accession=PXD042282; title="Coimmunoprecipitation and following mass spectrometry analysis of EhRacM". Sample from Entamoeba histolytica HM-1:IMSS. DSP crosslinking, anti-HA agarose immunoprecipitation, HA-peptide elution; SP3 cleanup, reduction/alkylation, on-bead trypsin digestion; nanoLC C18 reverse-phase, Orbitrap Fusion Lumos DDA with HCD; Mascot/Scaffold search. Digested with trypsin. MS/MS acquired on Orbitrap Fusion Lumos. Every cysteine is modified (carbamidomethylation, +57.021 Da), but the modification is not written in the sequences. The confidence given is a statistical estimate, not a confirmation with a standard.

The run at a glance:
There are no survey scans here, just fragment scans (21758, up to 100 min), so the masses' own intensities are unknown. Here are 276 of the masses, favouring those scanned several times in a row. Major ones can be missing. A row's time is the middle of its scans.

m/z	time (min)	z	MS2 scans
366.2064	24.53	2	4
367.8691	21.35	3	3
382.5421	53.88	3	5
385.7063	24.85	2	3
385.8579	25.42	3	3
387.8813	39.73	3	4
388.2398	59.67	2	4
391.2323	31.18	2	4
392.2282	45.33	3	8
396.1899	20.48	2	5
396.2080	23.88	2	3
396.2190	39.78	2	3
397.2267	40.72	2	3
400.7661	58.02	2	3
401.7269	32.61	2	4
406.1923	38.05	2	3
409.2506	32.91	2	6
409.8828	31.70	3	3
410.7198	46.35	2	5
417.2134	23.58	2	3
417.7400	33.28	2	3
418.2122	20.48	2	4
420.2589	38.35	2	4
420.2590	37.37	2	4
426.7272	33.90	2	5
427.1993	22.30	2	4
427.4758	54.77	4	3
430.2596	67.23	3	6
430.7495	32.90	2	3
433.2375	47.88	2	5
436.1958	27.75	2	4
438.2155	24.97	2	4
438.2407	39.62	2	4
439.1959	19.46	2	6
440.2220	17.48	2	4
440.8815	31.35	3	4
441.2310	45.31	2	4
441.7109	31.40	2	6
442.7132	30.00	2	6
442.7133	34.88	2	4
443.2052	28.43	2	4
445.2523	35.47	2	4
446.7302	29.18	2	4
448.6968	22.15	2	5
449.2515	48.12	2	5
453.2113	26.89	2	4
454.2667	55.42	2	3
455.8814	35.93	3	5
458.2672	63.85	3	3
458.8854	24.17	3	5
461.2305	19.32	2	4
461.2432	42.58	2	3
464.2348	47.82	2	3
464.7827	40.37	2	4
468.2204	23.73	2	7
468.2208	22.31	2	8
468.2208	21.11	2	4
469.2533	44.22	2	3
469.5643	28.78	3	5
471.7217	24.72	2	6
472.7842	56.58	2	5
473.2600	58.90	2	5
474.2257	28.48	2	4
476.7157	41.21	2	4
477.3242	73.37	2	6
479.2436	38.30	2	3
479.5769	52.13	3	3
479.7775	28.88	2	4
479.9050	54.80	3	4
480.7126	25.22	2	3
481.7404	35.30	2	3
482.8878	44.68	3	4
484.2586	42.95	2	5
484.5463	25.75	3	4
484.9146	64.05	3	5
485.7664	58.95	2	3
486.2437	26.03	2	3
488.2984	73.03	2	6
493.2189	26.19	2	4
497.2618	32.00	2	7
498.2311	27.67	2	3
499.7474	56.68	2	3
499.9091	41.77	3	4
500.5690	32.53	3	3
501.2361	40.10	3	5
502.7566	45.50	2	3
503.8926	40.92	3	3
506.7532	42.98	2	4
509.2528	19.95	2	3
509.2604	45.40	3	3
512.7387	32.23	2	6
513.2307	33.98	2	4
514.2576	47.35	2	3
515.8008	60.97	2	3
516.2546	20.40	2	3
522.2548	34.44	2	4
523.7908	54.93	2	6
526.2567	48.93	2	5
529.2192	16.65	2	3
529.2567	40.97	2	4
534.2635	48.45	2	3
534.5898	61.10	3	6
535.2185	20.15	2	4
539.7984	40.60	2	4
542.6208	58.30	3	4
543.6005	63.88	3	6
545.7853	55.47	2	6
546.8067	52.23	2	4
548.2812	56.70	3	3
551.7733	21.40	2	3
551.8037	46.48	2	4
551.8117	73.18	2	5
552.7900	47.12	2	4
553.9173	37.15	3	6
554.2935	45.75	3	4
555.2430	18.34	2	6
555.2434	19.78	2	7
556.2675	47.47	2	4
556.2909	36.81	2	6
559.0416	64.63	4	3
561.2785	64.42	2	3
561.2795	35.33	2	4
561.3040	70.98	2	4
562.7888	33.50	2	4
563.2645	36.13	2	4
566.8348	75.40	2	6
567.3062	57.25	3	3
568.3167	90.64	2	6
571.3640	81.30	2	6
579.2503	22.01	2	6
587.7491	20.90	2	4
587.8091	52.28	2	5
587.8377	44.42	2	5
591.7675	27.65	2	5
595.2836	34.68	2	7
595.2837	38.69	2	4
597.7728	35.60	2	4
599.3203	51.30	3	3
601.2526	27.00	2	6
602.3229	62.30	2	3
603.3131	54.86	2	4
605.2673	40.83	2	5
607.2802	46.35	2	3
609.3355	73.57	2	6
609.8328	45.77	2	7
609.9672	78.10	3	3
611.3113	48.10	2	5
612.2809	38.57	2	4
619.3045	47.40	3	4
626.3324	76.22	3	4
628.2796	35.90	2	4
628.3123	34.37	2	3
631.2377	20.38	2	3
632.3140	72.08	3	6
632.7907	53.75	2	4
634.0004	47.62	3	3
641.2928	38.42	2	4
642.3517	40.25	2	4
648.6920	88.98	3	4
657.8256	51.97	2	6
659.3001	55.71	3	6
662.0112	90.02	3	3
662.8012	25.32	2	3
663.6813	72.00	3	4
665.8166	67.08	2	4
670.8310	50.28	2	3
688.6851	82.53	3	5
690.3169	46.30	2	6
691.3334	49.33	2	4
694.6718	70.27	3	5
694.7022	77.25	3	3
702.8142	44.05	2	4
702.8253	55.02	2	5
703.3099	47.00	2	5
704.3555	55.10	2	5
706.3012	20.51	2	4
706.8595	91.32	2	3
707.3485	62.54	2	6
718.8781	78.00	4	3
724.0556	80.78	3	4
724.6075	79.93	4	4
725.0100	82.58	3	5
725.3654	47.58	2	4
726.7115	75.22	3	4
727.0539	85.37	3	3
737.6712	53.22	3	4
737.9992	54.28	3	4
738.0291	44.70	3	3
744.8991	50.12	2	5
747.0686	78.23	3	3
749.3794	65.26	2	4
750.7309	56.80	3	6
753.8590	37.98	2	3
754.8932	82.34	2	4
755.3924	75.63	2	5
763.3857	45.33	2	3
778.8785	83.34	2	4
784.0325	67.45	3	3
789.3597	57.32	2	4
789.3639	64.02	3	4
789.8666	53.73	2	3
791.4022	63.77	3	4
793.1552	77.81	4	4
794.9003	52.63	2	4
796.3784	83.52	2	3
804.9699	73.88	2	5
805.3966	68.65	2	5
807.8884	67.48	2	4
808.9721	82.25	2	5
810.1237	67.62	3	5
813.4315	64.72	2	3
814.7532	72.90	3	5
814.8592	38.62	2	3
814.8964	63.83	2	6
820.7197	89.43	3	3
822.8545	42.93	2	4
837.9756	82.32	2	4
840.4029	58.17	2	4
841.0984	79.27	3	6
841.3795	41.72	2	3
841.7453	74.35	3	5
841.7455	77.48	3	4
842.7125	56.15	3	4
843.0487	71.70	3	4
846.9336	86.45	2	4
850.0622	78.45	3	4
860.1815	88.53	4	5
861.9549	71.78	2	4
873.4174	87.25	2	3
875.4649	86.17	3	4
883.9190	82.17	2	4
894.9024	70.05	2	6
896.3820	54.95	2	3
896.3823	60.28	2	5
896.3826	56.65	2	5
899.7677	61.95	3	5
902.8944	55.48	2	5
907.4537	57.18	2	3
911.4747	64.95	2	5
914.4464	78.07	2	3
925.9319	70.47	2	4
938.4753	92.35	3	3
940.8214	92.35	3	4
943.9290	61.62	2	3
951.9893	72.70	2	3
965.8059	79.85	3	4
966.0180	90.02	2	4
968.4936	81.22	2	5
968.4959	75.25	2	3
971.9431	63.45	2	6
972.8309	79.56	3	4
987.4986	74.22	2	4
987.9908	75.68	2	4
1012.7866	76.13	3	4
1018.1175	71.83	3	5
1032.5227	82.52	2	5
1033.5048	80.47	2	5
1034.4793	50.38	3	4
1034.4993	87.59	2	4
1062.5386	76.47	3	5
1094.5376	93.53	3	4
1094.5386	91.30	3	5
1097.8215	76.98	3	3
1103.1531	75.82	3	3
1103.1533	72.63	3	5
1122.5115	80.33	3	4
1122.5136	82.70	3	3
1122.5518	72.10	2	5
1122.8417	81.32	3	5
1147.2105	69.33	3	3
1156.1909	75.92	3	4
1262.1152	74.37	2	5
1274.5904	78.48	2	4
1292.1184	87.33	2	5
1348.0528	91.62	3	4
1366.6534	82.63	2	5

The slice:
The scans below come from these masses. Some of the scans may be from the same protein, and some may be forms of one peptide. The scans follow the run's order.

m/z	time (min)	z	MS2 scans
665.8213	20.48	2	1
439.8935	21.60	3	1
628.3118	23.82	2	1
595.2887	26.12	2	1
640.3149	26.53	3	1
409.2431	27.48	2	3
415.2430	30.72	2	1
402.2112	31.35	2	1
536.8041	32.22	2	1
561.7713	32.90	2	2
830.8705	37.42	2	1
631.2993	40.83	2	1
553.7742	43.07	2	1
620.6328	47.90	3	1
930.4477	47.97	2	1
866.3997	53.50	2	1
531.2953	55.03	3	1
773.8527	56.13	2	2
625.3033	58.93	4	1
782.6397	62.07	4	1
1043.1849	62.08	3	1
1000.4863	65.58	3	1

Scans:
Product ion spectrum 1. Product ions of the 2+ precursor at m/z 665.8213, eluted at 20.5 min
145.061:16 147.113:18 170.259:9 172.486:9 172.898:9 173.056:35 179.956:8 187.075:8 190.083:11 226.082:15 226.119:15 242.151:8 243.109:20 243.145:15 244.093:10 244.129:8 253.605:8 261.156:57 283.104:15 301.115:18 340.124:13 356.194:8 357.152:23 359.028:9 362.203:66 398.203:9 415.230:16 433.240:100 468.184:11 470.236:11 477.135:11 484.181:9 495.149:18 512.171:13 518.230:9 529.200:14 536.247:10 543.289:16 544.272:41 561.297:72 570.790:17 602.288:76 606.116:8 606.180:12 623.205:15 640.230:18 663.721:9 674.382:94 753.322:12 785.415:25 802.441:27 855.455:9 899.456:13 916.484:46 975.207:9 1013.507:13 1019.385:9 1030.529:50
Peak identities:
a2: 145.061
y1: 147.113
b2: 173.056
int QL: 242.151
int QN: 243.109
y2-H2O: 243.145
int DQ: 244.093
y2-NH3: 244.129
y2: 261.156
b3-H2O: 283.104
b3: 301.115
int NQL: 356.194
int QNN: 357.152
y3: 362.203
y4-H2O: 415.230
y4: 433.240
int NNQL: 470.236
b5-NH3: 512.171
b5: 529.200
y5-H2O: 543.289
y5-NH3: 544.272
y5: 561.297
y10-H2O(2+): 570.790
b6-NH3: 640.230
y6: 674.382
b7-NH3: 753.322
y7-NH3: 785.415
y7: 802.441
y8-NH3: 899.456
y8: 916.484
y9-NH3: 1013.507
y9: 1030.529
Putative peptide: GDQNNQLQATNK
Estimated probability: 0.99

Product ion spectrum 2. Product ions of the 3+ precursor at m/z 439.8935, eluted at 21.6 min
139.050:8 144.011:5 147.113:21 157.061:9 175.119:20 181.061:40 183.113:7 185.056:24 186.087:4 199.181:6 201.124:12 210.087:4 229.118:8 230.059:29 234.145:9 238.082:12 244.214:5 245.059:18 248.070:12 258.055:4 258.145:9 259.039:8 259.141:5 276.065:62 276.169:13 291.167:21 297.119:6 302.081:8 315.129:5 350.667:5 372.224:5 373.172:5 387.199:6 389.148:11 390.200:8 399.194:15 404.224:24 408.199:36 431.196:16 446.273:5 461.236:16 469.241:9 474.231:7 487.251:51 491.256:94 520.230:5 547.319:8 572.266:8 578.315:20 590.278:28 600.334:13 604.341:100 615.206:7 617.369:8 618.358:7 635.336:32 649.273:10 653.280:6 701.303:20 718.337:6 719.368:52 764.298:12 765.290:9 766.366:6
Peak identities:
y1: 147.113
b2-NH3: 183.113
y2-H2O: 258.145
y6-H2O(2+): 350.667
b4: 372.224
y3-NH3: 373.172
y3: 390.200
y4: 461.236
b5-H2O: 469.241
b5: 487.251
y5-H2O: 572.266
y5: 590.278
b6: 600.334
y6-NH3: 701.303
y6: 718.337
Putative peptide: KATADLQEANEK
Estimated probability: 0.99

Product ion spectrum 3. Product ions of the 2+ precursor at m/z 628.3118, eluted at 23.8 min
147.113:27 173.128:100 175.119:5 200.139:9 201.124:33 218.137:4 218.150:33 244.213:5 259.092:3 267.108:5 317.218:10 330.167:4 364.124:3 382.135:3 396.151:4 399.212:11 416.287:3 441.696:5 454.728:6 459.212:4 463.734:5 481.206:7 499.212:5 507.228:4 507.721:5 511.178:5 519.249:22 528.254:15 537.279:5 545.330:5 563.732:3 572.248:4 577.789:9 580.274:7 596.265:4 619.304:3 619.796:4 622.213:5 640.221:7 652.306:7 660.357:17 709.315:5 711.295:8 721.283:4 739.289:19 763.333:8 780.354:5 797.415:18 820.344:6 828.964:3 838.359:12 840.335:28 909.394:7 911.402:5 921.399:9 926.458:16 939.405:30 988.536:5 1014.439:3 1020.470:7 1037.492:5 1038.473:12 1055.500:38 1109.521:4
Peak identities:
y1: 147.113
a2: 173.128
y2-H2O: 200.139
b2: 201.124
y2: 218.150
int EE: 259.092
int EH: 267.108
y3: 317.218
b3: 330.167
int EHD-H2O: 364.124
int EHD: 382.135
int EEH: 396.151
y7(2+): 399.212
y4: 416.287
y8-H2O(2+): 454.728
b4: 459.212
y8(2+): 463.734
int HDEV: 481.206
int EEHD: 511.178
y9-H2O(2+): 519.249
y9(2+): 528.254
y5: 545.330
y10(2+): 577.789
b5: 596.265
precursor-H2O(2+): 619.304
precursor-NH3(2+): 619.796
y6: 660.357
b6: 711.295
y7: 797.415
b7: 840.335
b8-H2O: 921.399
y8: 926.458
b8: 939.405
b9-H2O: 1020.470
y9-H2O: 1037.492
b9: 1038.473
y9: 1055.500
b10: 1109.521
Putative peptide: TVEEHDEVVAK
Estimated probability: 0.99

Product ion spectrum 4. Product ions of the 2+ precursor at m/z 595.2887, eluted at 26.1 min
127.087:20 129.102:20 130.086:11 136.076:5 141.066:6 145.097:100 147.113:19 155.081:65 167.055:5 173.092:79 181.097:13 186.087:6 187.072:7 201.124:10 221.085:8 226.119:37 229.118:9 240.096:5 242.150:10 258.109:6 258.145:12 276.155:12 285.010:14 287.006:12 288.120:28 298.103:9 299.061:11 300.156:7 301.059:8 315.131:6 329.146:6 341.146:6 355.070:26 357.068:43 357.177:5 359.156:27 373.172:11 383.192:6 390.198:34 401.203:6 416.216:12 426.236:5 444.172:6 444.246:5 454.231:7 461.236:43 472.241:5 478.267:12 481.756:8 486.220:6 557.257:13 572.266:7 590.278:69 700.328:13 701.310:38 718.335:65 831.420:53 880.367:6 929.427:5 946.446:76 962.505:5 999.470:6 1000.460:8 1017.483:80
Compared with scan 2, this peptide measures about 128.10 Da lighter. The peaks in common include scan 2's y1, y3, y4, y5 and y6. Moved by the same mass: that scan's b5 to 359.156 (b4 here), b6 to 472.241 (b5 here).
Peak identities:
y1-H2O: 129.102
y1-NH3: 130.086
a2: 145.097
y1: 147.113
b2-H2O: 155.081
b2: 173.092
int AN: 186.087
int AD: 187.072
int DL-CO: 201.124
b3-H2O: 226.119
int DL: 229.118
int QE-H2O: 240.096
int LQ: 242.150
int QE: 258.109
y2-H2O: 258.145
y2: 276.155
int TAD: 288.120
int ADL: 300.156
int EAN: 315.131
int QEA: 329.146
b4-H2O: 341.146
int DLQ: 357.177
b4: 359.156
y3-NH3: 373.172
y3: 390.198
int TADL: 401.203
y7(2+): 416.216
int EANE: 444.172
a5: 444.246
b5-H2O: 454.231
y4: 461.236
b5: 472.241
int DLQE: 486.220
y5-H2O: 572.266
y5: 590.278
y6-H2O: 700.328
y6-NH3: 701.310
y6: 718.335
y7: 831.420
y8-NH3: 929.427
y8: 946.446
y9-H2O: 999.470
y9-NH3: 1000.460
y9: 1017.483
Putative peptide: ATADLQEANEK
Estimated probability: 0.99

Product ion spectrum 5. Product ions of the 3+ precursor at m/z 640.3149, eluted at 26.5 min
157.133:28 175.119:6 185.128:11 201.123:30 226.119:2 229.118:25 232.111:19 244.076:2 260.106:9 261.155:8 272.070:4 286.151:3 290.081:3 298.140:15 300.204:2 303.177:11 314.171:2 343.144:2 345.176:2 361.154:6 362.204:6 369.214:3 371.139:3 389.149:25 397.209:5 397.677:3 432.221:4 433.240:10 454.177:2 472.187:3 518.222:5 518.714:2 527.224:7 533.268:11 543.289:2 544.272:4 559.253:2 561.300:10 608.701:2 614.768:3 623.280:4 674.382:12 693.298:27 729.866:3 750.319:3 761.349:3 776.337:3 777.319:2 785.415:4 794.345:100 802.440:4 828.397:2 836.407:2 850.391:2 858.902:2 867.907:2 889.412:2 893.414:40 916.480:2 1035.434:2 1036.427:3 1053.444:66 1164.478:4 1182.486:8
Against scan 1, this peptide measures about 588.29 Da heavier. Recurring here: that scan's y2, y3, y4, y5, y6, y7 and y8. Moved by the same mass: scan 1's b2 to 761.349 (b7 here), b3 to 889.412 (b8 here).
Peak identities:
a2: 157.133
b2: 185.128
y2: 261.155
b5-H2O(2+): 286.151
b3: 314.171
y3-NH3: 345.176
y3: 362.204
b4-CH4SO: 397.209
y4: 433.240
y5-H2O: 543.289
y5-NH3: 544.272
b10(2+): 559.253
y5: 561.300
b11-NH3(2+): 614.768
b11(2+): 623.280
y6: 674.382
y13(2+): 729.866
b7: 761.349
y7-NH3: 785.415
y7: 802.440
y15-H2O(2+): 858.902
y15(2+): 867.907
b8: 889.412
y8: 916.480
Putative peptide: ALEM[Oxidation]KGDQNNQLQATNK
Estimated probability: 0.99
Probable co-eluting peptide: VECVTCTEQR, 2+, precursor 641.28. Ions: y1 175.119, b2 229.118, y2 303.177, b3 389.149, y3 432.221, y4 533.268, y5 693.298, y6 794.345, y7 893.414, y8 1053.444, y9 1182.486

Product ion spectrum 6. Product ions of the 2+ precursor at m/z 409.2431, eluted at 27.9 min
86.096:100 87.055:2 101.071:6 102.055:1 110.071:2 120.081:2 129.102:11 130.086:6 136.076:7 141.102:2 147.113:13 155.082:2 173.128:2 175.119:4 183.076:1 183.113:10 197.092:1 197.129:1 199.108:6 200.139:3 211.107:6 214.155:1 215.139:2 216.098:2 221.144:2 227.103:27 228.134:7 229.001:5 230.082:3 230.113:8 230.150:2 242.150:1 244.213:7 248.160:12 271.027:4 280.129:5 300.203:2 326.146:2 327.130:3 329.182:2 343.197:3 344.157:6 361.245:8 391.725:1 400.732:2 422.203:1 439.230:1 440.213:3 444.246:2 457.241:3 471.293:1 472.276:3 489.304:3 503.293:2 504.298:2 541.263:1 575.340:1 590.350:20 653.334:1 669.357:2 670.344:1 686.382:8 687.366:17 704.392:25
Peak identities:
immonium L/I: 86.096
immonium N: 87.055
immonium Q: 101.071
y1-H2O: 129.102
y1-NH3: 130.086
y1: 147.113
int IT-H2O: 197.129
a2: 200.139
b2-NH3: 211.107
int QI-CO: 214.155
int IT: 215.139
int NT: 216.098
b2: 228.134
int TQ: 230.113
y2-H2O: 230.150
int QI: 242.150
y2: 248.160
int NTQ-H2O: 326.146
b3: 329.182
int TQI: 343.197
int NTQ: 344.157
y3: 361.245
precursor-NH3(2+): 400.732
b4-H2O: 439.230
b4-NH3: 440.213
int TQIT: 444.246
b4: 457.241
y4-H2O: 471.293
y4-NH3: 472.276
y4: 489.304
y5: 590.350
y6-H2O: 686.382
y6-NH3: 687.366
y6: 704.392
Putative peptide: LNTQITK
Estimated probability: 0.98

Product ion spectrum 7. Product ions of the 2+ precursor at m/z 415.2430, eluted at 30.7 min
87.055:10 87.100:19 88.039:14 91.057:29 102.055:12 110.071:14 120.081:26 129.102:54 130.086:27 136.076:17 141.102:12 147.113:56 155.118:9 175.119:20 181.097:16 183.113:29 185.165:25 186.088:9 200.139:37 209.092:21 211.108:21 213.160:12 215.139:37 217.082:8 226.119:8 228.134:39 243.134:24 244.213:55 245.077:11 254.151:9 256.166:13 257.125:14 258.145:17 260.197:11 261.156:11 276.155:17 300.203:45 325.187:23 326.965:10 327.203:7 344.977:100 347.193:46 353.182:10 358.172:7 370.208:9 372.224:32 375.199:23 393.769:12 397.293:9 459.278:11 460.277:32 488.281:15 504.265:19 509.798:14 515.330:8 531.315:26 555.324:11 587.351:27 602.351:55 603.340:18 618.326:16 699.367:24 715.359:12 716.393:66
Peak identities:
immonium N: 87.055
immonium E: 102.055
y1-H2O: 129.102
y1-NH3: 130.086
y1: 147.113
a2: 200.139
b2-NH3: 211.108
b2: 228.134
int AAI: 256.166
int NAA: 257.125
y2-H2O: 258.145
y2: 276.155
int AAIA: 327.203
y3: 347.193
b4-NH3: 353.182
b4: 370.208
y4: 460.277
y5: 531.315
y6: 602.351
y7-NH3: 699.367
y7: 716.393
Putative peptide: LNAAIAEK
Estimated probability: 0.99

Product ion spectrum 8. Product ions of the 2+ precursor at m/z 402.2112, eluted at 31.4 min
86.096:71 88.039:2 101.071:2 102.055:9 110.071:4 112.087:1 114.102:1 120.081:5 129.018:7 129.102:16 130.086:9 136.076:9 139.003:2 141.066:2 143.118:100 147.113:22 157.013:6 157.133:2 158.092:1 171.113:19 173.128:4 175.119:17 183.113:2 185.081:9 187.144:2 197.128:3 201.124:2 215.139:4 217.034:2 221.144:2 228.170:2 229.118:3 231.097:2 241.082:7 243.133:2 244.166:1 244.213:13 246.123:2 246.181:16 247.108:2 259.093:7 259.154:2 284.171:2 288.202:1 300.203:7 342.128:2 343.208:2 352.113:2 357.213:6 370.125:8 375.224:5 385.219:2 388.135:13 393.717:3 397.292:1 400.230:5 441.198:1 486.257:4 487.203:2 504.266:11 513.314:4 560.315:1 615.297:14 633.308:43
Peak identities:
immonium L/I: 86.096
immonium E: 102.055
y1-H2O: 129.102
y1-NH3: 130.086
a2: 143.118
y1: 147.113
b2: 171.113
int EV-CO: 201.124
int LE-CO: 215.139
y2-H2O: 228.170
int EV: 229.118
int EE-CO: 231.097
int EE-H2O: 241.082
int LE: 243.133
y2: 246.181
int EE: 259.093
y3-H2O: 357.213
int EEE-H2O: 370.125
y3: 375.224
int EEE: 388.135
y4-H2O: 486.257
int EEEV: 487.203
y4: 504.266
y5-H2O: 615.297
y5: 633.308
Putative peptide: GLEEEVK
Estimated probability: 0.90

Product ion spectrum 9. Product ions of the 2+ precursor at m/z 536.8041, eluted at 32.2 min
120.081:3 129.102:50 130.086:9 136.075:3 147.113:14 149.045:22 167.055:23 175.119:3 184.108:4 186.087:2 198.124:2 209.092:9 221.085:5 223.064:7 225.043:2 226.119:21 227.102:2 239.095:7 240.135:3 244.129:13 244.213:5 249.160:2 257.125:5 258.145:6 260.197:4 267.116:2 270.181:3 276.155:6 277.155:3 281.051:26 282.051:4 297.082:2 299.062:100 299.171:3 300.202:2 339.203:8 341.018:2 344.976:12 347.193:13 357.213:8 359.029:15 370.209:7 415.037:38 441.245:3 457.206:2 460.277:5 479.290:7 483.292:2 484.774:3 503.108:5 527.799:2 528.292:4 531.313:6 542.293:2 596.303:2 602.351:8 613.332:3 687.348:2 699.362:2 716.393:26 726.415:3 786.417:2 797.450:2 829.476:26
Compared with scan 7, this peptide measures about 243.12 Da heavier. Shared peaks include that scan's y1, y2, y3, y4, y5, y6 and y7. Moved by the same mass: scan 7's b4 to 613.332 (b6 here).
Peak identities:
y1-H2O: 129.102
y1-NH3: 130.086
y1: 147.113
b2-H2O: 226.119
b2-NH3: 227.102
b2: 244.129
int NAA: 257.125
y2-H2O: 258.145
y2: 276.155
int LNA: 299.171
b3-H2O: 339.203
y3: 347.193
b3: 357.213
int LNAA: 370.209
y4: 460.277
y9(2+): 479.290
precursor-H2O(2+): 527.799
precursor-NH3(2+): 528.292
y5: 531.313
b5: 542.293
b6-NH3: 596.303
y6: 602.351
b6: 613.332
y7-NH3: 699.362
y7: 716.393
b7: 726.415
b8: 797.450
y8: 829.476
Putative peptide: DKLNAAIAEK
Estimated probability: 0.99

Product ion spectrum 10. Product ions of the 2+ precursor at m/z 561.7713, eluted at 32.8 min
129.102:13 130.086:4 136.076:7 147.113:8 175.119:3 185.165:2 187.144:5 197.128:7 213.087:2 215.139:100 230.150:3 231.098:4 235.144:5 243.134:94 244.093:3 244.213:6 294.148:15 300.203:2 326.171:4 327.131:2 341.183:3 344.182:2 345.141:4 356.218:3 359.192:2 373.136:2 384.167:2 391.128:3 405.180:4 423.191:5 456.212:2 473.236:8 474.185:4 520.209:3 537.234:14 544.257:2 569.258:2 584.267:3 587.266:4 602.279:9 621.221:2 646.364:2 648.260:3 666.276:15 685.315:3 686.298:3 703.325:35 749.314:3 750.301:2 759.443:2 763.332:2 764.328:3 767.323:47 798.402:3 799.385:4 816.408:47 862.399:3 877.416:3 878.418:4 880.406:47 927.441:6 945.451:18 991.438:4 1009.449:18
Peak identities:
y1-H2O: 129.102
y1-NH3: 130.086
y1: 147.113
int TE-H2O: 213.087
a2: 215.139
y2-CH4SO: 230.150
int TE: 231.098
b2: 243.134
int EN: 244.093
y2: 294.148
int EIT-H2O: 326.171
int TEN-H2O: 327.131
int EIT: 344.182
int TEN: 345.141
b3: 356.218
y3-CH4SO: 359.192
int ENE: 373.136
y6(2+): 384.167
int NEM[Oxidation]: 391.128
y3-H2O: 405.180
y3: 423.191
y4-CH4SO: 473.236
int TENE: 474.185
y4-NH3: 520.209
y4: 537.234
y5-CH4SO: 602.279
y5-H2O: 648.260
y5: 666.276
y6-CH4SO: 703.325
y6-H2O: 749.314
y6-NH3: 750.301
y6: 767.323
y7-CH4SO: 816.408
y7-H2O: 862.399
y7: 880.406
y8-CH4SO: 945.451
y8-H2O: 991.438
y8: 1009.449
Putative peptide: IEITENEM[Oxidation]K
Estimated probability: 0.99

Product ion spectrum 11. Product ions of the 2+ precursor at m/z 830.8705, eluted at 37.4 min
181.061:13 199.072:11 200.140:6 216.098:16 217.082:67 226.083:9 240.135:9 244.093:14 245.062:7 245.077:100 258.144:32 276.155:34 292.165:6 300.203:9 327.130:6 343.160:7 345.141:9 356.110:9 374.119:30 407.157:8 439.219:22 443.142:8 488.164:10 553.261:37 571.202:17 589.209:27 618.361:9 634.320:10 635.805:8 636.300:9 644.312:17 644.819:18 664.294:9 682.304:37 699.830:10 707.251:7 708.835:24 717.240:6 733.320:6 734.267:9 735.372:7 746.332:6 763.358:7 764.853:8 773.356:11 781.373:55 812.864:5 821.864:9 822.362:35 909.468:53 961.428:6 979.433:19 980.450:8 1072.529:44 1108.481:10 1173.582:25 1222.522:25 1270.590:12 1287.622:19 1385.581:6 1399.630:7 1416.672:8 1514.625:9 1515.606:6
Peak identities:
int NT: 216.098
a2: 217.082
int EN-H2O: 226.083
int EN: 244.093
b2: 245.077
y2-H2O: 258.144
y2: 276.155
int YK: 292.165
int ENT-H2O: 327.130
int VEN: 343.160
int ENT: 345.141
b3-H2O: 356.110
b3: 374.119
int ENY: 407.157
y3: 439.219
b4: 488.164
y4: 553.261
b5-H2O: 571.202
b5: 589.209
y10-NH3(2+): 635.805
y10(2+): 644.312
y10(2+) M+1: 644.819
y5-H2O: 664.294
y5: 682.304
y11-H2O(2+): 699.830
y11(2+): 708.835
b6-H2O: 734.267
y6-H2O: 763.358
y12(2+): 773.356
y6: 781.373
precursor-H2O(2+): 821.864
precursor-NH3(2+): 822.362
y7: 909.468
b8-H2O: 961.428
b8: 979.433
y8: 1072.529
b9: 1108.481
y9: 1173.582
b10: 1222.522
y10-NH3: 1270.590
y10: 1287.622
b11: 1385.581
y11-NH3: 1399.630
y11: 1416.672
b12: 1514.625
Putative peptide: DEENTYKVENYEK
Estimated probability: 0.99

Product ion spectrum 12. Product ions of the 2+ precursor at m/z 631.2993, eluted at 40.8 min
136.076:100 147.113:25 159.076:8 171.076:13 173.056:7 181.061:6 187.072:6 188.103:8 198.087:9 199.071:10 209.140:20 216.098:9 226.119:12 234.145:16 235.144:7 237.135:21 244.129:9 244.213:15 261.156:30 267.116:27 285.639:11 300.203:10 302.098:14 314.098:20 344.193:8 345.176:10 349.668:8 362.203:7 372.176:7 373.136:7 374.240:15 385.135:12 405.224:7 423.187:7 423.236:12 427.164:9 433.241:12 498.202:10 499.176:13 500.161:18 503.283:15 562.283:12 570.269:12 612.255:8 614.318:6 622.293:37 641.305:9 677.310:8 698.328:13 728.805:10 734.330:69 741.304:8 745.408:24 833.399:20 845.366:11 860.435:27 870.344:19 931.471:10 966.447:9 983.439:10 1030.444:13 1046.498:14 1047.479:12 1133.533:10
Peak identities:
y1: 147.113
a2: 188.103
b2-H2O: 198.087
b2-NH3: 199.071
b2: 216.098
y2-NH3: 244.129
y2: 261.156
int DAD: 302.098
b3-NH3: 314.098
int LEE: 372.176
y3: 374.240
b4-NH3: 385.135
b5-H2O: 499.176
b5-NH3: 500.161
y4: 503.283
y5-H2O: 614.318
precursor-H2O(2+): 622.293
b7-H2O: 741.304
y6: 745.408
y7: 860.435
b8-H2O: 870.344
y8: 931.471
b9-H2O: 983.439
y9: 1046.498
y10: 1133.533
Putative peptide: QSDADLEELNK
Estimated probability: 0.99

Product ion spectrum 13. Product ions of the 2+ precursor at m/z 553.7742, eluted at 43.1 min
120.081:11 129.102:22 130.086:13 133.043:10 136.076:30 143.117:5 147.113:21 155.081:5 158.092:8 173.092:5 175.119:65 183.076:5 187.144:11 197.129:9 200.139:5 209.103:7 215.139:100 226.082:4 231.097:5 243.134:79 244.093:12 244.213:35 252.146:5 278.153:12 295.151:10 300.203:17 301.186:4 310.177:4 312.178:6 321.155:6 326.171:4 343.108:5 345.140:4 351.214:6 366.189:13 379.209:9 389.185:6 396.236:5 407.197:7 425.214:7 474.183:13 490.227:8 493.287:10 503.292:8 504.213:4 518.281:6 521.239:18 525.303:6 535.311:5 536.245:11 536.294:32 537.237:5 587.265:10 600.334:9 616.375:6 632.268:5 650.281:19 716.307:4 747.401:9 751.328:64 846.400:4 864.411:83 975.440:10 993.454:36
Compared with scan 10, the neutral mass is about 15.99 Da lighter. Shared peaks include scan 10's b2 and y1. Shifted by that mass: scan 10's y2 to 278.153, y3 to 407.197, y4 to 521.239, y5 to 650.281, y6 to 751.328.
Peak identities:
y1-H2O: 129.102
y1-NH3: 130.086
y1: 147.113
a2: 215.139
int EN-H2O: 226.082
int TE: 231.097
b2: 243.134
int EN: 244.093
y2: 278.153
int TEN: 345.140
y3-H2O: 389.185
y3: 407.197
int TENE: 474.183
y4-NH3: 504.213
y4: 521.239
y5-H2O: 632.268
y5: 650.281
y6: 751.328
y7-H2O: 846.400
y7: 864.411
y8-H2O: 975.440
y8: 993.454
Putative peptide: IEITENEMK
Estimated probability: 0.99

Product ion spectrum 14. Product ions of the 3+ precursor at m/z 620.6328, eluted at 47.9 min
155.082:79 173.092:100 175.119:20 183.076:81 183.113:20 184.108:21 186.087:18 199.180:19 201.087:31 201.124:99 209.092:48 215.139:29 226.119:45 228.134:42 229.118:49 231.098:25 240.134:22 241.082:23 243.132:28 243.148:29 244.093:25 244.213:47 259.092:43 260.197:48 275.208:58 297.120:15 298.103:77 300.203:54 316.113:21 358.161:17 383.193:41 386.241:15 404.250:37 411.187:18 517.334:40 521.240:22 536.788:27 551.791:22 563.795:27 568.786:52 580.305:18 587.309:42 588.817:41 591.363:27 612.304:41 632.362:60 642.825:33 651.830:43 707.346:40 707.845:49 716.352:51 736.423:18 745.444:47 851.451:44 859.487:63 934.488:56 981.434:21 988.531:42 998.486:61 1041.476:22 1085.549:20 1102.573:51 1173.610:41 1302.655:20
Peak identities:
a2: 173.092
b2-H2O: 183.076
int AN: 186.087
b2: 201.087
int DL-CO: 201.124
int LE-CO: 215.139
int NL: 228.134
int DL: 229.118
int EE-CO: 231.098
int EE-H2O: 241.082
int LE: 243.132
int NE: 244.093
int EE: 259.092
y2: 275.208
b3-H2O: 298.103
b3: 316.113
int DLE: 358.161
y3-H2O: 386.241
y3: 404.250
b4-H2O: 411.187
y4: 517.334
y9(2+): 551.791
y10(2+): 587.309
y5: 632.362
y11-H2O(2+): 642.825
y11(2+): 651.830
y12-H2O(2+): 707.346
y12-NH3(2+): 707.845
y12(2+): 716.352
y6: 745.444
y7: 859.487
y8: 988.531
y9-NH3: 1085.549
y9: 1102.573
y10: 1173.610
y11: 1302.655
Putative peptide: EADLEEANENLDIEKK
Estimated probability: 0.99
Probable co-eluting peptide: NKM[Oxidation]DEFSIIK, 2+, precursor 620.82. Ions: y2 260.197, y6 736.423, y7 851.451, b8 981.434, y8 998.486

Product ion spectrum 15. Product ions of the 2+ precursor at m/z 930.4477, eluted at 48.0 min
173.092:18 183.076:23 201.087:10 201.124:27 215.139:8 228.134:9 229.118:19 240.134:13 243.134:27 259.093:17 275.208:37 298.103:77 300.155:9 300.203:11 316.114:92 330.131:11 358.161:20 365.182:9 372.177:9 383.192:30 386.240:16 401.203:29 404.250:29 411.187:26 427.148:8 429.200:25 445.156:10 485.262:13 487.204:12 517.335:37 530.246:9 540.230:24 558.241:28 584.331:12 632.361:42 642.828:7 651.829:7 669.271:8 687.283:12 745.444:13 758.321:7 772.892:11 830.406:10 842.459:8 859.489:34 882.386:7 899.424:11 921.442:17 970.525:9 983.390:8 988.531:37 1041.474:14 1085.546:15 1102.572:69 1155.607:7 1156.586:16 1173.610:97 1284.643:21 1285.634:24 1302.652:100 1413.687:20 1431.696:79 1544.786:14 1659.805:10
The same neutral mass as scan 14, in a different charge state and at about the same time. Recurring here: that scan's y5, y6, y7, y8, y9, y10, y11 and y11(2+).
Peak identities:
a2: 173.092
b2-H2O: 183.076
b2: 201.087
int DL-CO: 201.124
int LE-CO: 215.139
int NL: 228.134
int DL: 229.118
int LE: 243.134
int EE: 259.093
y2: 275.208
b3-H2O: 298.103
int ADL: 300.155
b3: 316.114
int EEA: 330.131
int DLE: 358.161
int LEE: 372.177
y3-H2O: 386.240
a4: 401.203
y3: 404.250
b4-H2O: 411.187
b4: 429.200
int DLEE: 487.204
y4: 517.335
a5: 530.246
b5-H2O: 540.230
b5: 558.241
y5: 632.361
y11-H2O(2+): 642.828
y11(2+): 651.829
b6-H2O: 669.271
b6: 687.283
y6: 745.444
b7: 758.321
y13(2+): 772.892
y14(2+): 830.406
y7-NH3: 842.459
y7: 859.489
precursor-H2O(2+): 921.442
y8-H2O: 970.525
b9-H2O: 983.390
y8: 988.531
y9-NH3: 1085.546
y9: 1102.572
y10-H2O: 1155.607
y10-NH3: 1156.586
y10: 1173.610
y11-H2O: 1284.643
y11-NH3: 1285.634
y11: 1302.652
y12-H2O: 1413.687
y12: 1431.696
y13: 1544.786
y14: 1659.805
Putative peptide: EADLEEANENLDIEKK
Estimated probability: 0.99

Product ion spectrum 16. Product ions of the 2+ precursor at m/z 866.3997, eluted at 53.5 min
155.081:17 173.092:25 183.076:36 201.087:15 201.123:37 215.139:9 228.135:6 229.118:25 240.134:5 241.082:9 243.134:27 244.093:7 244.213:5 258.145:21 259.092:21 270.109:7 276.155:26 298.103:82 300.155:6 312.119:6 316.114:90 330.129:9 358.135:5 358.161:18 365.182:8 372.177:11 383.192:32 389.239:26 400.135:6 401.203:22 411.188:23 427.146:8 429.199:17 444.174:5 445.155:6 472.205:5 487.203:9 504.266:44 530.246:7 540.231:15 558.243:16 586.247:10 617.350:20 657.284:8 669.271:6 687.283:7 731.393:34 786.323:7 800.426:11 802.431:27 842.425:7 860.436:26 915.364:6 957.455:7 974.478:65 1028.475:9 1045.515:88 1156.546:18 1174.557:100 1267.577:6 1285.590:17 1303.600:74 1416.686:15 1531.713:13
Relative to scan 14, this peptide measures about 128.09 Da lighter. Recurring here: scan 14's b2 and b3. Moved by the same mass: that scan's y3 to 276.155 (y2 here), y4 to 389.239 (y3 here), y5 to 504.266 (y4 here), y6 to 617.350 (y5 here), y7 to 731.393 (y6 here).
Peak identities:
a2: 173.092
b2-H2O: 183.076
b2: 201.087
int DL-CO: 201.123
int LE-CO: 215.139
int NL: 228.135
int DL: 229.118
int EE-H2O: 241.082
int LE: 243.134
int NE: 244.093
y2-H2O: 258.145
int EE: 259.092
y2: 276.155
b3-H2O: 298.103
int ADL: 300.155
int EEA-H2O: 312.119
b3: 316.114
int EEA: 330.129
int NEN: 358.135
int DLE: 358.161
int LEE: 372.177
y3: 389.239
a4: 401.203
b4-H2O: 411.188
b4: 429.199
int EEAN: 444.174
int ENLD: 472.205
int DLEE: 487.203
y4: 504.266
a5: 530.246
b5-H2O: 540.231
b5: 558.243
y5: 617.350
b6-H2O: 669.271
b6: 687.283
y6: 731.393
y7-H2O: 842.425
y7: 860.436
y8-NH3: 957.455
y8: 974.478
y9: 1045.515
y10-H2O: 1156.546
y10: 1174.557
y11-H2O: 1285.590
y11: 1303.600
y12: 1416.686
y13: 1531.713
Putative peptide: EADLEEANENLDIEK
Estimated probability: 0.99

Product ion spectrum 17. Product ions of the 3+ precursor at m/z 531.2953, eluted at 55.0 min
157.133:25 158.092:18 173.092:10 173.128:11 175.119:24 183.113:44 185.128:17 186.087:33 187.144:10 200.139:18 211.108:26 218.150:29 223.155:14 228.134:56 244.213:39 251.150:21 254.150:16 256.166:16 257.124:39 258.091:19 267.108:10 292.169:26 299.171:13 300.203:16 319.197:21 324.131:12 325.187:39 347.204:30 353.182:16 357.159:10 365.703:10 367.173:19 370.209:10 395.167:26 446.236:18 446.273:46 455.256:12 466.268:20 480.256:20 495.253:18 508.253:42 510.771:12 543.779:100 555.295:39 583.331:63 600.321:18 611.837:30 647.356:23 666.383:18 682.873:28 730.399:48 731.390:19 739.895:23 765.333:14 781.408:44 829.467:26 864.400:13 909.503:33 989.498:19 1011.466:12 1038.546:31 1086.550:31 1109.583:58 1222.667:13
Against scan 7, the neutral mass is about 762.39 Da heavier. Shared peaks include that scan's b2 and b4. Shifted by that mass: that scan's y1 to 909.503 (y8 here), y2 to 1038.546 (y9 here), y3 to 1109.583 (y10 here), y4 to 1222.667 (y11 here).
Peak identities:
a2: 200.139
b2-NH3: 211.108
y2: 218.150
b2: 228.134
int AAI: 256.166
int NAA: 257.124
b3: 299.171
y3: 319.197
b4-NH3: 353.182
b4: 370.209
y8(2+): 455.256
y4: 466.268
y9-H2O(2+): 510.771
y10(2+): 555.295
y11(2+): 611.837
y12(2+): 647.356
y6: 666.383
y13(2+): 682.873
y14-NH3(2+): 731.390
y14(2+): 739.895
y7: 781.408
y8: 909.503
y9: 1038.546
y10: 1109.583
y11: 1222.667
Putative peptide: LNAAIAEKDSIFTAK
Estimated probability: 0.99

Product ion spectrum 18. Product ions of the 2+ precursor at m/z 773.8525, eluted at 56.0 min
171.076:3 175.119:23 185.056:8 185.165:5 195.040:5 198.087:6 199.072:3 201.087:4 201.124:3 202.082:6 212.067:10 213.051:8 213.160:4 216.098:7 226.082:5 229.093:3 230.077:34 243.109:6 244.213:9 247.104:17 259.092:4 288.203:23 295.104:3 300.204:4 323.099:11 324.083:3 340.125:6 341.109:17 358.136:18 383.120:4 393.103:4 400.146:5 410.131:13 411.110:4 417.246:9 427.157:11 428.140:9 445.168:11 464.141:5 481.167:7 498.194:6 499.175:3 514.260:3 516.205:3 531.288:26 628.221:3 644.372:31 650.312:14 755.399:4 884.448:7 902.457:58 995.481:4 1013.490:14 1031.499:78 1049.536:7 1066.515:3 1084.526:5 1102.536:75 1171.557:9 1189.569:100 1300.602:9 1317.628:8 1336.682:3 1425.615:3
Peak identities:
y1: 175.119
int QS-H2O: 198.087
int AE: 201.087
a2: 202.082
b2-H2O: 212.067
b2-NH3: 213.051
int QS: 216.098
b2: 230.077
int NQ: 243.109
int EE: 259.092
y2: 288.203
b3-H2O: 340.125
b3-NH3: 341.109
b3: 358.136
y3: 417.246
b4-H2O: 427.157
b4-NH3: 428.140
b4: 445.168
b5-H2O: 498.194
b5-NH3: 499.175
y4-NH3: 514.260
b5: 516.205
y4: 531.288
b6-NH3: 628.221
y5: 644.372
y11-H2O(2+): 650.312
y6-H2O: 755.399
y7-H2O: 884.448
y7: 902.457
y8-H2O: 1013.490
y8: 1031.499
y9-H2O: 1084.526
y9: 1102.536
y10-H2O: 1171.557
y10: 1189.569
y11-NH3: 1300.602
y11: 1317.628
Putative peptide: DNQSAEEELNELR
Estimated probability: 0.99

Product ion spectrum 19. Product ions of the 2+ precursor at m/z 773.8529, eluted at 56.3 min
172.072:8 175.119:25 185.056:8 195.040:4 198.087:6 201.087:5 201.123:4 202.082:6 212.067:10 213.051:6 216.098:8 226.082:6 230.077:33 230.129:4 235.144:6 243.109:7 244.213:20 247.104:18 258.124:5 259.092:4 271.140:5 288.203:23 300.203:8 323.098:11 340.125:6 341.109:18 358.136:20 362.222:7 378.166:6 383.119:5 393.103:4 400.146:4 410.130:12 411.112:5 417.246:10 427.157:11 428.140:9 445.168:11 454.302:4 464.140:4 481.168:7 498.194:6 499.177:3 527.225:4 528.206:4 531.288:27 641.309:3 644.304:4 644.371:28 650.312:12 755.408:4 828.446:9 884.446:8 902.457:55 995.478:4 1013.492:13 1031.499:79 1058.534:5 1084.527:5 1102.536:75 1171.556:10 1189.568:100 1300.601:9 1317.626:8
The same precursor as scan 18 and at about the same time. Recurring here: scan 18's y3, y4, y5, y7, y8, y9, y10 and y11.
Peak identities:
y1: 175.119
int QS-H2O: 198.087
int AE: 201.087
a2: 202.082
b2-H2O: 212.067
b2-NH3: 213.051
int QS: 216.098
b2: 230.077
int NQ: 243.109
int EE: 259.092
y2: 288.203
b3-H2O: 340.125
b3-NH3: 341.109
b3: 358.136
y3: 417.246
b4-H2O: 427.157
b4-NH3: 428.140
b4: 445.168
b5-H2O: 498.194
b5-NH3: 499.177
y4: 531.288
y5: 644.371
y11-H2O(2+): 650.312
y6-H2O: 755.408
y7-H2O: 884.446
y7: 902.457
y8-H2O: 1013.492
y8: 1031.499
y9-H2O: 1084.527
y9: 1102.536
y10-H2O: 1171.556
y10: 1189.568
y11-NH3: 1300.601
y11: 1317.626
Putative peptide: DNQSAEEELNELR
Estimated probability: 0.99

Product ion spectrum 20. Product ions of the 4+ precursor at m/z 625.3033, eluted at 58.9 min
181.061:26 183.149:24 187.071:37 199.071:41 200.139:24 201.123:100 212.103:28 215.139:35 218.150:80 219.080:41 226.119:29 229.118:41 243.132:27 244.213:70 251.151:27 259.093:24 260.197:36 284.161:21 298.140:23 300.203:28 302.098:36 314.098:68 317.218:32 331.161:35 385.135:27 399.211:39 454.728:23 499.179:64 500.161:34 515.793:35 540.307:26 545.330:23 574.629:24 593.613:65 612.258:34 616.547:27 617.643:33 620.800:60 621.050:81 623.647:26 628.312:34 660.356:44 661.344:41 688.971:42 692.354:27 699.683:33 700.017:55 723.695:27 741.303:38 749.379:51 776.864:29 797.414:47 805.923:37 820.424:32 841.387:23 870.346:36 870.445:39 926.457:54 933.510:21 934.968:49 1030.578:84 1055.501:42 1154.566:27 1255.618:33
Compared with scan 3, the neutral mass is about 1242.58 Da heavier. The peaks in common include that scan's y2, y3, y5, y6, y7, y7(2+), y8 and y9.
Peak identities:
int DA: 187.071
b2-NH3: 199.071
y2-H2O: 200.139
y2-NH3: 201.123
int LE-CO: 215.139
y2: 218.150
int DL: 229.118
int LE: 243.132
int EE: 259.093
int DAD: 302.098
b3-NH3: 314.098
y3: 317.218
b4-NH3: 385.135
y7(2+): 399.211
y8-H2O(2+): 454.728
b5-H2O: 499.179
b5-NH3: 500.161
y5: 545.330
b6-H2O: 612.258
precursor-H2O(4+): 620.800
precursor-NH3(4+): 621.050
y16(3+): 623.647
y11(2+): 628.312
y6: 660.356
y17(3+): 661.344
y12(2+): 692.354
y18(3+): 699.683
y18(3+) M+1: 700.017
b7-H2O: 741.303
y13(2+): 749.379
y7: 797.414
y14(2+): 805.923
b8-H2O: 870.346
y15(2+): 870.445
y8: 926.457
y16(2+): 934.968
y9: 1055.501
y10: 1154.566
y11: 1255.618
Putative peptide: QSDADLEELNKTVEEHDEVVAK
Estimated probability: 0.99

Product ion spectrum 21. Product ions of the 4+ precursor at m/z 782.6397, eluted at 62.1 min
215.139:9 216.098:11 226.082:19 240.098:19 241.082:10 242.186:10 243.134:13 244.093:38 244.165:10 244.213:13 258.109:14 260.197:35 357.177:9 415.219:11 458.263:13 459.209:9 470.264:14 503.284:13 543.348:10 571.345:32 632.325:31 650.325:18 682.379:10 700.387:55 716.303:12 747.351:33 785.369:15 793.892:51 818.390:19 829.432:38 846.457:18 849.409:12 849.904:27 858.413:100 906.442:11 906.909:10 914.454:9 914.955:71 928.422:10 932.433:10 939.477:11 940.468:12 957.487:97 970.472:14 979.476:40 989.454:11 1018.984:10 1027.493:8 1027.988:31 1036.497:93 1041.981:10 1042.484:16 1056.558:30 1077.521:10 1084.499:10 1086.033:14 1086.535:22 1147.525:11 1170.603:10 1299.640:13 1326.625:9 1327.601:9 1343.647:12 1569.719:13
Peak identities:
int EL-CO: 215.139
int GTG: 216.098
int NE-H2O: 226.082
int EQ-H2O: 240.098
b2: 242.186
int EL: 243.134
int NE: 244.093
int EQ: 258.109
y2: 260.197
int EQV: 357.177
b7(2+): 415.219
b4: 458.263
int SELE: 459.209
y4: 503.284
a5: 543.348
b5: 571.345
y5: 632.325
b11(2+): 650.325
b6-H2O: 682.379
b6: 700.387
y6: 747.351
y15(2+): 793.892
y7: 818.390
b7: 829.432
y16-H2O(2+): 849.409
y16-NH3(2+): 849.904
y16(2+): 858.413
y17-NH3(2+): 906.442
y17(2+): 914.955
y8: 932.433
b8-H2O: 939.477
b8-NH3: 940.468
b8: 957.487
y18-H2O(2+): 970.472
y18(2+): 979.476
y9: 989.454
y19-H2O(2+): 1027.493
y19-NH3(2+): 1027.988
y19(2+): 1036.497
b9: 1056.558
y20-NH3(2+): 1077.521
y20(2+): 1086.033
y20(2+) M+1: 1086.535
y11: 1147.525
b10: 1170.603
b11: 1299.640
y13-NH3: 1326.625
y13: 1343.647
Putative peptide: KISELEEQVNELESRPVGTGNADENEIK
Estimated probability: 0.99

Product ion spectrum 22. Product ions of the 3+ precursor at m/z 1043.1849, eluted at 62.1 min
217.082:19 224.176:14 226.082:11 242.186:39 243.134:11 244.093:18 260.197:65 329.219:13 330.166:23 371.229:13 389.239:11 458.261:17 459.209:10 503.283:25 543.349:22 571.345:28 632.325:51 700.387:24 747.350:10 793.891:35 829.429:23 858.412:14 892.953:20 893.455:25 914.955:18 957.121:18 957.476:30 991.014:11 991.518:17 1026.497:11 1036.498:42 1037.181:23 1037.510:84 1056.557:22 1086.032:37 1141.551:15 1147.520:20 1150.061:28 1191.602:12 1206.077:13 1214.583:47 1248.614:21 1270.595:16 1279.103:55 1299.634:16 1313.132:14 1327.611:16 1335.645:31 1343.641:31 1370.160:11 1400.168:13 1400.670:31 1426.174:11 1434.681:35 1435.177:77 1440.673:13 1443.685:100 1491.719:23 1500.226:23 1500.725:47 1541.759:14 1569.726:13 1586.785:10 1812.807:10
The same neutral mass as scan 21, at another charge and at about the same time. Recurring here: that scan's y6, y11, y13, y15(2+), y16(2+), y17(2+), y19(2+) and y20(2+).
Peak identities:
int SE: 217.082
b2-H2O: 224.176
int NE-H2O: 226.082
b2: 242.186
int EL: 243.134
int NE: 244.093
y2: 260.197
b3: 329.219
int ISE: 330.166
y3-H2O: 371.229
y3: 389.239
b4: 458.261
int SELE: 459.209
y4: 503.283
a5: 543.349
b5: 571.345
y5: 632.325
b6: 700.387
y6: 747.350
y15(2+): 793.891
b7: 829.429
y16(2+): 858.412
b15(2+): 892.953
b15(2+) M+1: 893.455
y17(2+): 914.955
b17(2+): 991.014
b17(2+) M+1: 991.518
y19(2+): 1036.498
precursor-H2O(3+): 1037.181
precursor-NH3(3+): 1037.510
b9: 1056.557
y20(2+): 1086.032
y21-NH3(2+): 1141.551
y11: 1147.520
y21(2+): 1150.061
y22-NH3(2+): 1206.077
y22(2+): 1214.583
b23(2+): 1248.614
y23-NH3(2+): 1270.595
y23(2+): 1279.103
b11: 1299.634
b24(2+): 1313.132
y24(2+): 1335.645
y13: 1343.641
b25(2+): 1370.160
y25(2+): 1400.168
y25(2+) M+1: 1400.670
b26-NH3(2+): 1426.174
b26(2+): 1434.681
y26-NH3(2+): 1435.177
y26(2+): 1443.685
y27-NH3(2+): 1491.719
y27(2+): 1500.226
y27(2+) M+1: 1500.725
b13: 1541.759
y15: 1586.785
Putative peptide: KISELEEQVNELESRPVGTGNADENEIK
Estimated probability: 0.99

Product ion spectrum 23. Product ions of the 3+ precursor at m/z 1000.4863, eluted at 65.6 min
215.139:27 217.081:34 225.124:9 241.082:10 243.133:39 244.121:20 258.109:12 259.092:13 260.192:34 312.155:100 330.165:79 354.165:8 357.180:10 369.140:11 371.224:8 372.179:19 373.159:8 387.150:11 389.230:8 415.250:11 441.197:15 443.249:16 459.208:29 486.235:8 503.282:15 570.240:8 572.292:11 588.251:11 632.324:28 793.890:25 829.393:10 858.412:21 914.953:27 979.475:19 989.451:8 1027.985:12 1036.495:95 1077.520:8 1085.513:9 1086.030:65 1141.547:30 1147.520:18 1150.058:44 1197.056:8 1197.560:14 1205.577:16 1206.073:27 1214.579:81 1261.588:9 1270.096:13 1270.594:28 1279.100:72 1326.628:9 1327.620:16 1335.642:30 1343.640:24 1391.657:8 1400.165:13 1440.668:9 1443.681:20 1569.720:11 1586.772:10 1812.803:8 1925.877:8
Compared with scan 21, this peptide measures about 128.09 Da lighter. Recurring here: that scan's y11, y13, y15(2+), y16(2+), y17(2+), y18(2+), y19(2+) and y20(2+). Moved by the same mass: that scan's b4 to 330.165 (b3 here), b5 to 443.249 (b4 here), b6 to 572.292 (b5 here), b8 to 829.393 (b7 here).
Peak identities:
int EL-CO: 215.139
int SE: 217.081
int EL-H2O: 225.124
int EE-H2O: 241.082
int EL: 243.133
int EQ: 258.109
int EE: 259.092
b3-H2O: 312.155
b3: 330.165
int EEQ-H2O: 369.140
y3-H2O: 371.224
int EEQ: 387.150
b4: 443.249
int SELE: 459.208
y4: 503.282
b5: 572.292
y5: 632.324
y15(2+): 793.890
b7: 829.393
y16(2+): 858.412
y17(2+): 914.953
y18(2+): 979.475
y9: 989.451
y19-NH3(2+): 1027.985
y19(2+): 1036.495
y20-NH3(2+): 1077.520
y20(2+): 1086.030
y21-NH3(2+): 1141.547
y11: 1147.520
y21(2+): 1150.058
y22-H2O(2+): 1205.577
y22-NH3(2+): 1206.073
y22(2+): 1214.579
y23-H2O(2+): 1270.096
y23-NH3(2+): 1270.594
y23(2+): 1279.100
y24(2+): 1335.642
y13: 1343.640
y25-NH3(2+): 1391.657
y25(2+): 1400.165
y26(2+): 1443.681
y15: 1586.772
Putative peptide: ISELEEQVNELESRPVGTGNADENEIK
Estimated probability: 0.99

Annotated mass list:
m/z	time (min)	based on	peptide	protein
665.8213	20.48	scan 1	GDQNNQLQATNK	Myosin heavy chain (C4LU72)
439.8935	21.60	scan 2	KATADLQEANEK	Myosin heavy chain (C4LU72)
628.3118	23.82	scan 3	TVEEHDEVVAK	Myosin heavy chain (C4LU72)
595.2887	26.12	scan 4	ATADLQEANEK	Myosin heavy chain (C4LU72)
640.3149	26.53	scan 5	ALEM[Oxidation]KGDQNNQLQATNK	Myosin heavy chain (C4LU72)
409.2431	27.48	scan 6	LNTQITK	Myosin heavy chain (C4LU72)
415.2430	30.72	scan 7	LNAAIAEK	Myosin heavy chain (C4LU72)
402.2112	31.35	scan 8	GLEEEVK	Myosin heavy chain (C4LU72)
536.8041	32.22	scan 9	DKLNAAIAEK	Myosin heavy chain (C4LU72)
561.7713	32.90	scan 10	IEITENEM[Oxidation]K	Myosin heavy chain (C4LU72)
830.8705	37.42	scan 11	DEENTYKVENYEK	Myosin heavy chain (C4LU72)
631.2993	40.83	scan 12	QSDADLEELNK	Myosin heavy chain (C4LU72)
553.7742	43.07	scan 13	IEITENEMK	Myosin heavy chain (C4LU72)
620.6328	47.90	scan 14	EADLEEANENLDIEKK	Myosin heavy chain (C4LU72)
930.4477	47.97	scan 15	EADLEEANENLDIEKK	Myosin heavy chain (C4LU72)
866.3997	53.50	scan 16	EADLEEANENLDIEK	Myosin heavy chain (C4LU72)
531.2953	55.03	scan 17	LNAAIAEKDSIFTAK	Myosin heavy chain (C4LU72)
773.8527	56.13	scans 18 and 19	DNQSAEEELNELR	Myosin heavy chain (C4LU72)
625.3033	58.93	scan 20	QSDADLEELNKTVEEHDEVVAK	Myosin heavy chain (C4LU72)
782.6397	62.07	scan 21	KISELEEQVNELESRPVGTGNADENEIK	Myosin heavy chain (C4LU72)
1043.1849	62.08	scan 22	KISELEEQVNELESRPVGTGNADENEIK	Myosin heavy chain (C4LU72)
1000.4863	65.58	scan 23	ISELEEQVNELESRPVGTGNADENEIK	Myosin heavy chain (C4LU72)

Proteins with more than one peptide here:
- Scans 1, 2, 3, 4, 5, 6, 7, 8, 9, 10, 11, 12, 13, 14, 15, 16, 17, 18, 19, 20, 21, 22 and 23: 19 peptides of Myosin heavy chain (EHI_110180, C4LU72). These scans cover residues 1388-1399, 1428-1440, 1446-1461, 1482-1498, 1500-1528, 1532-1544, 1553-1580, 1592-1608, 1621-1629 and 1658-1664 of its 2151 residues.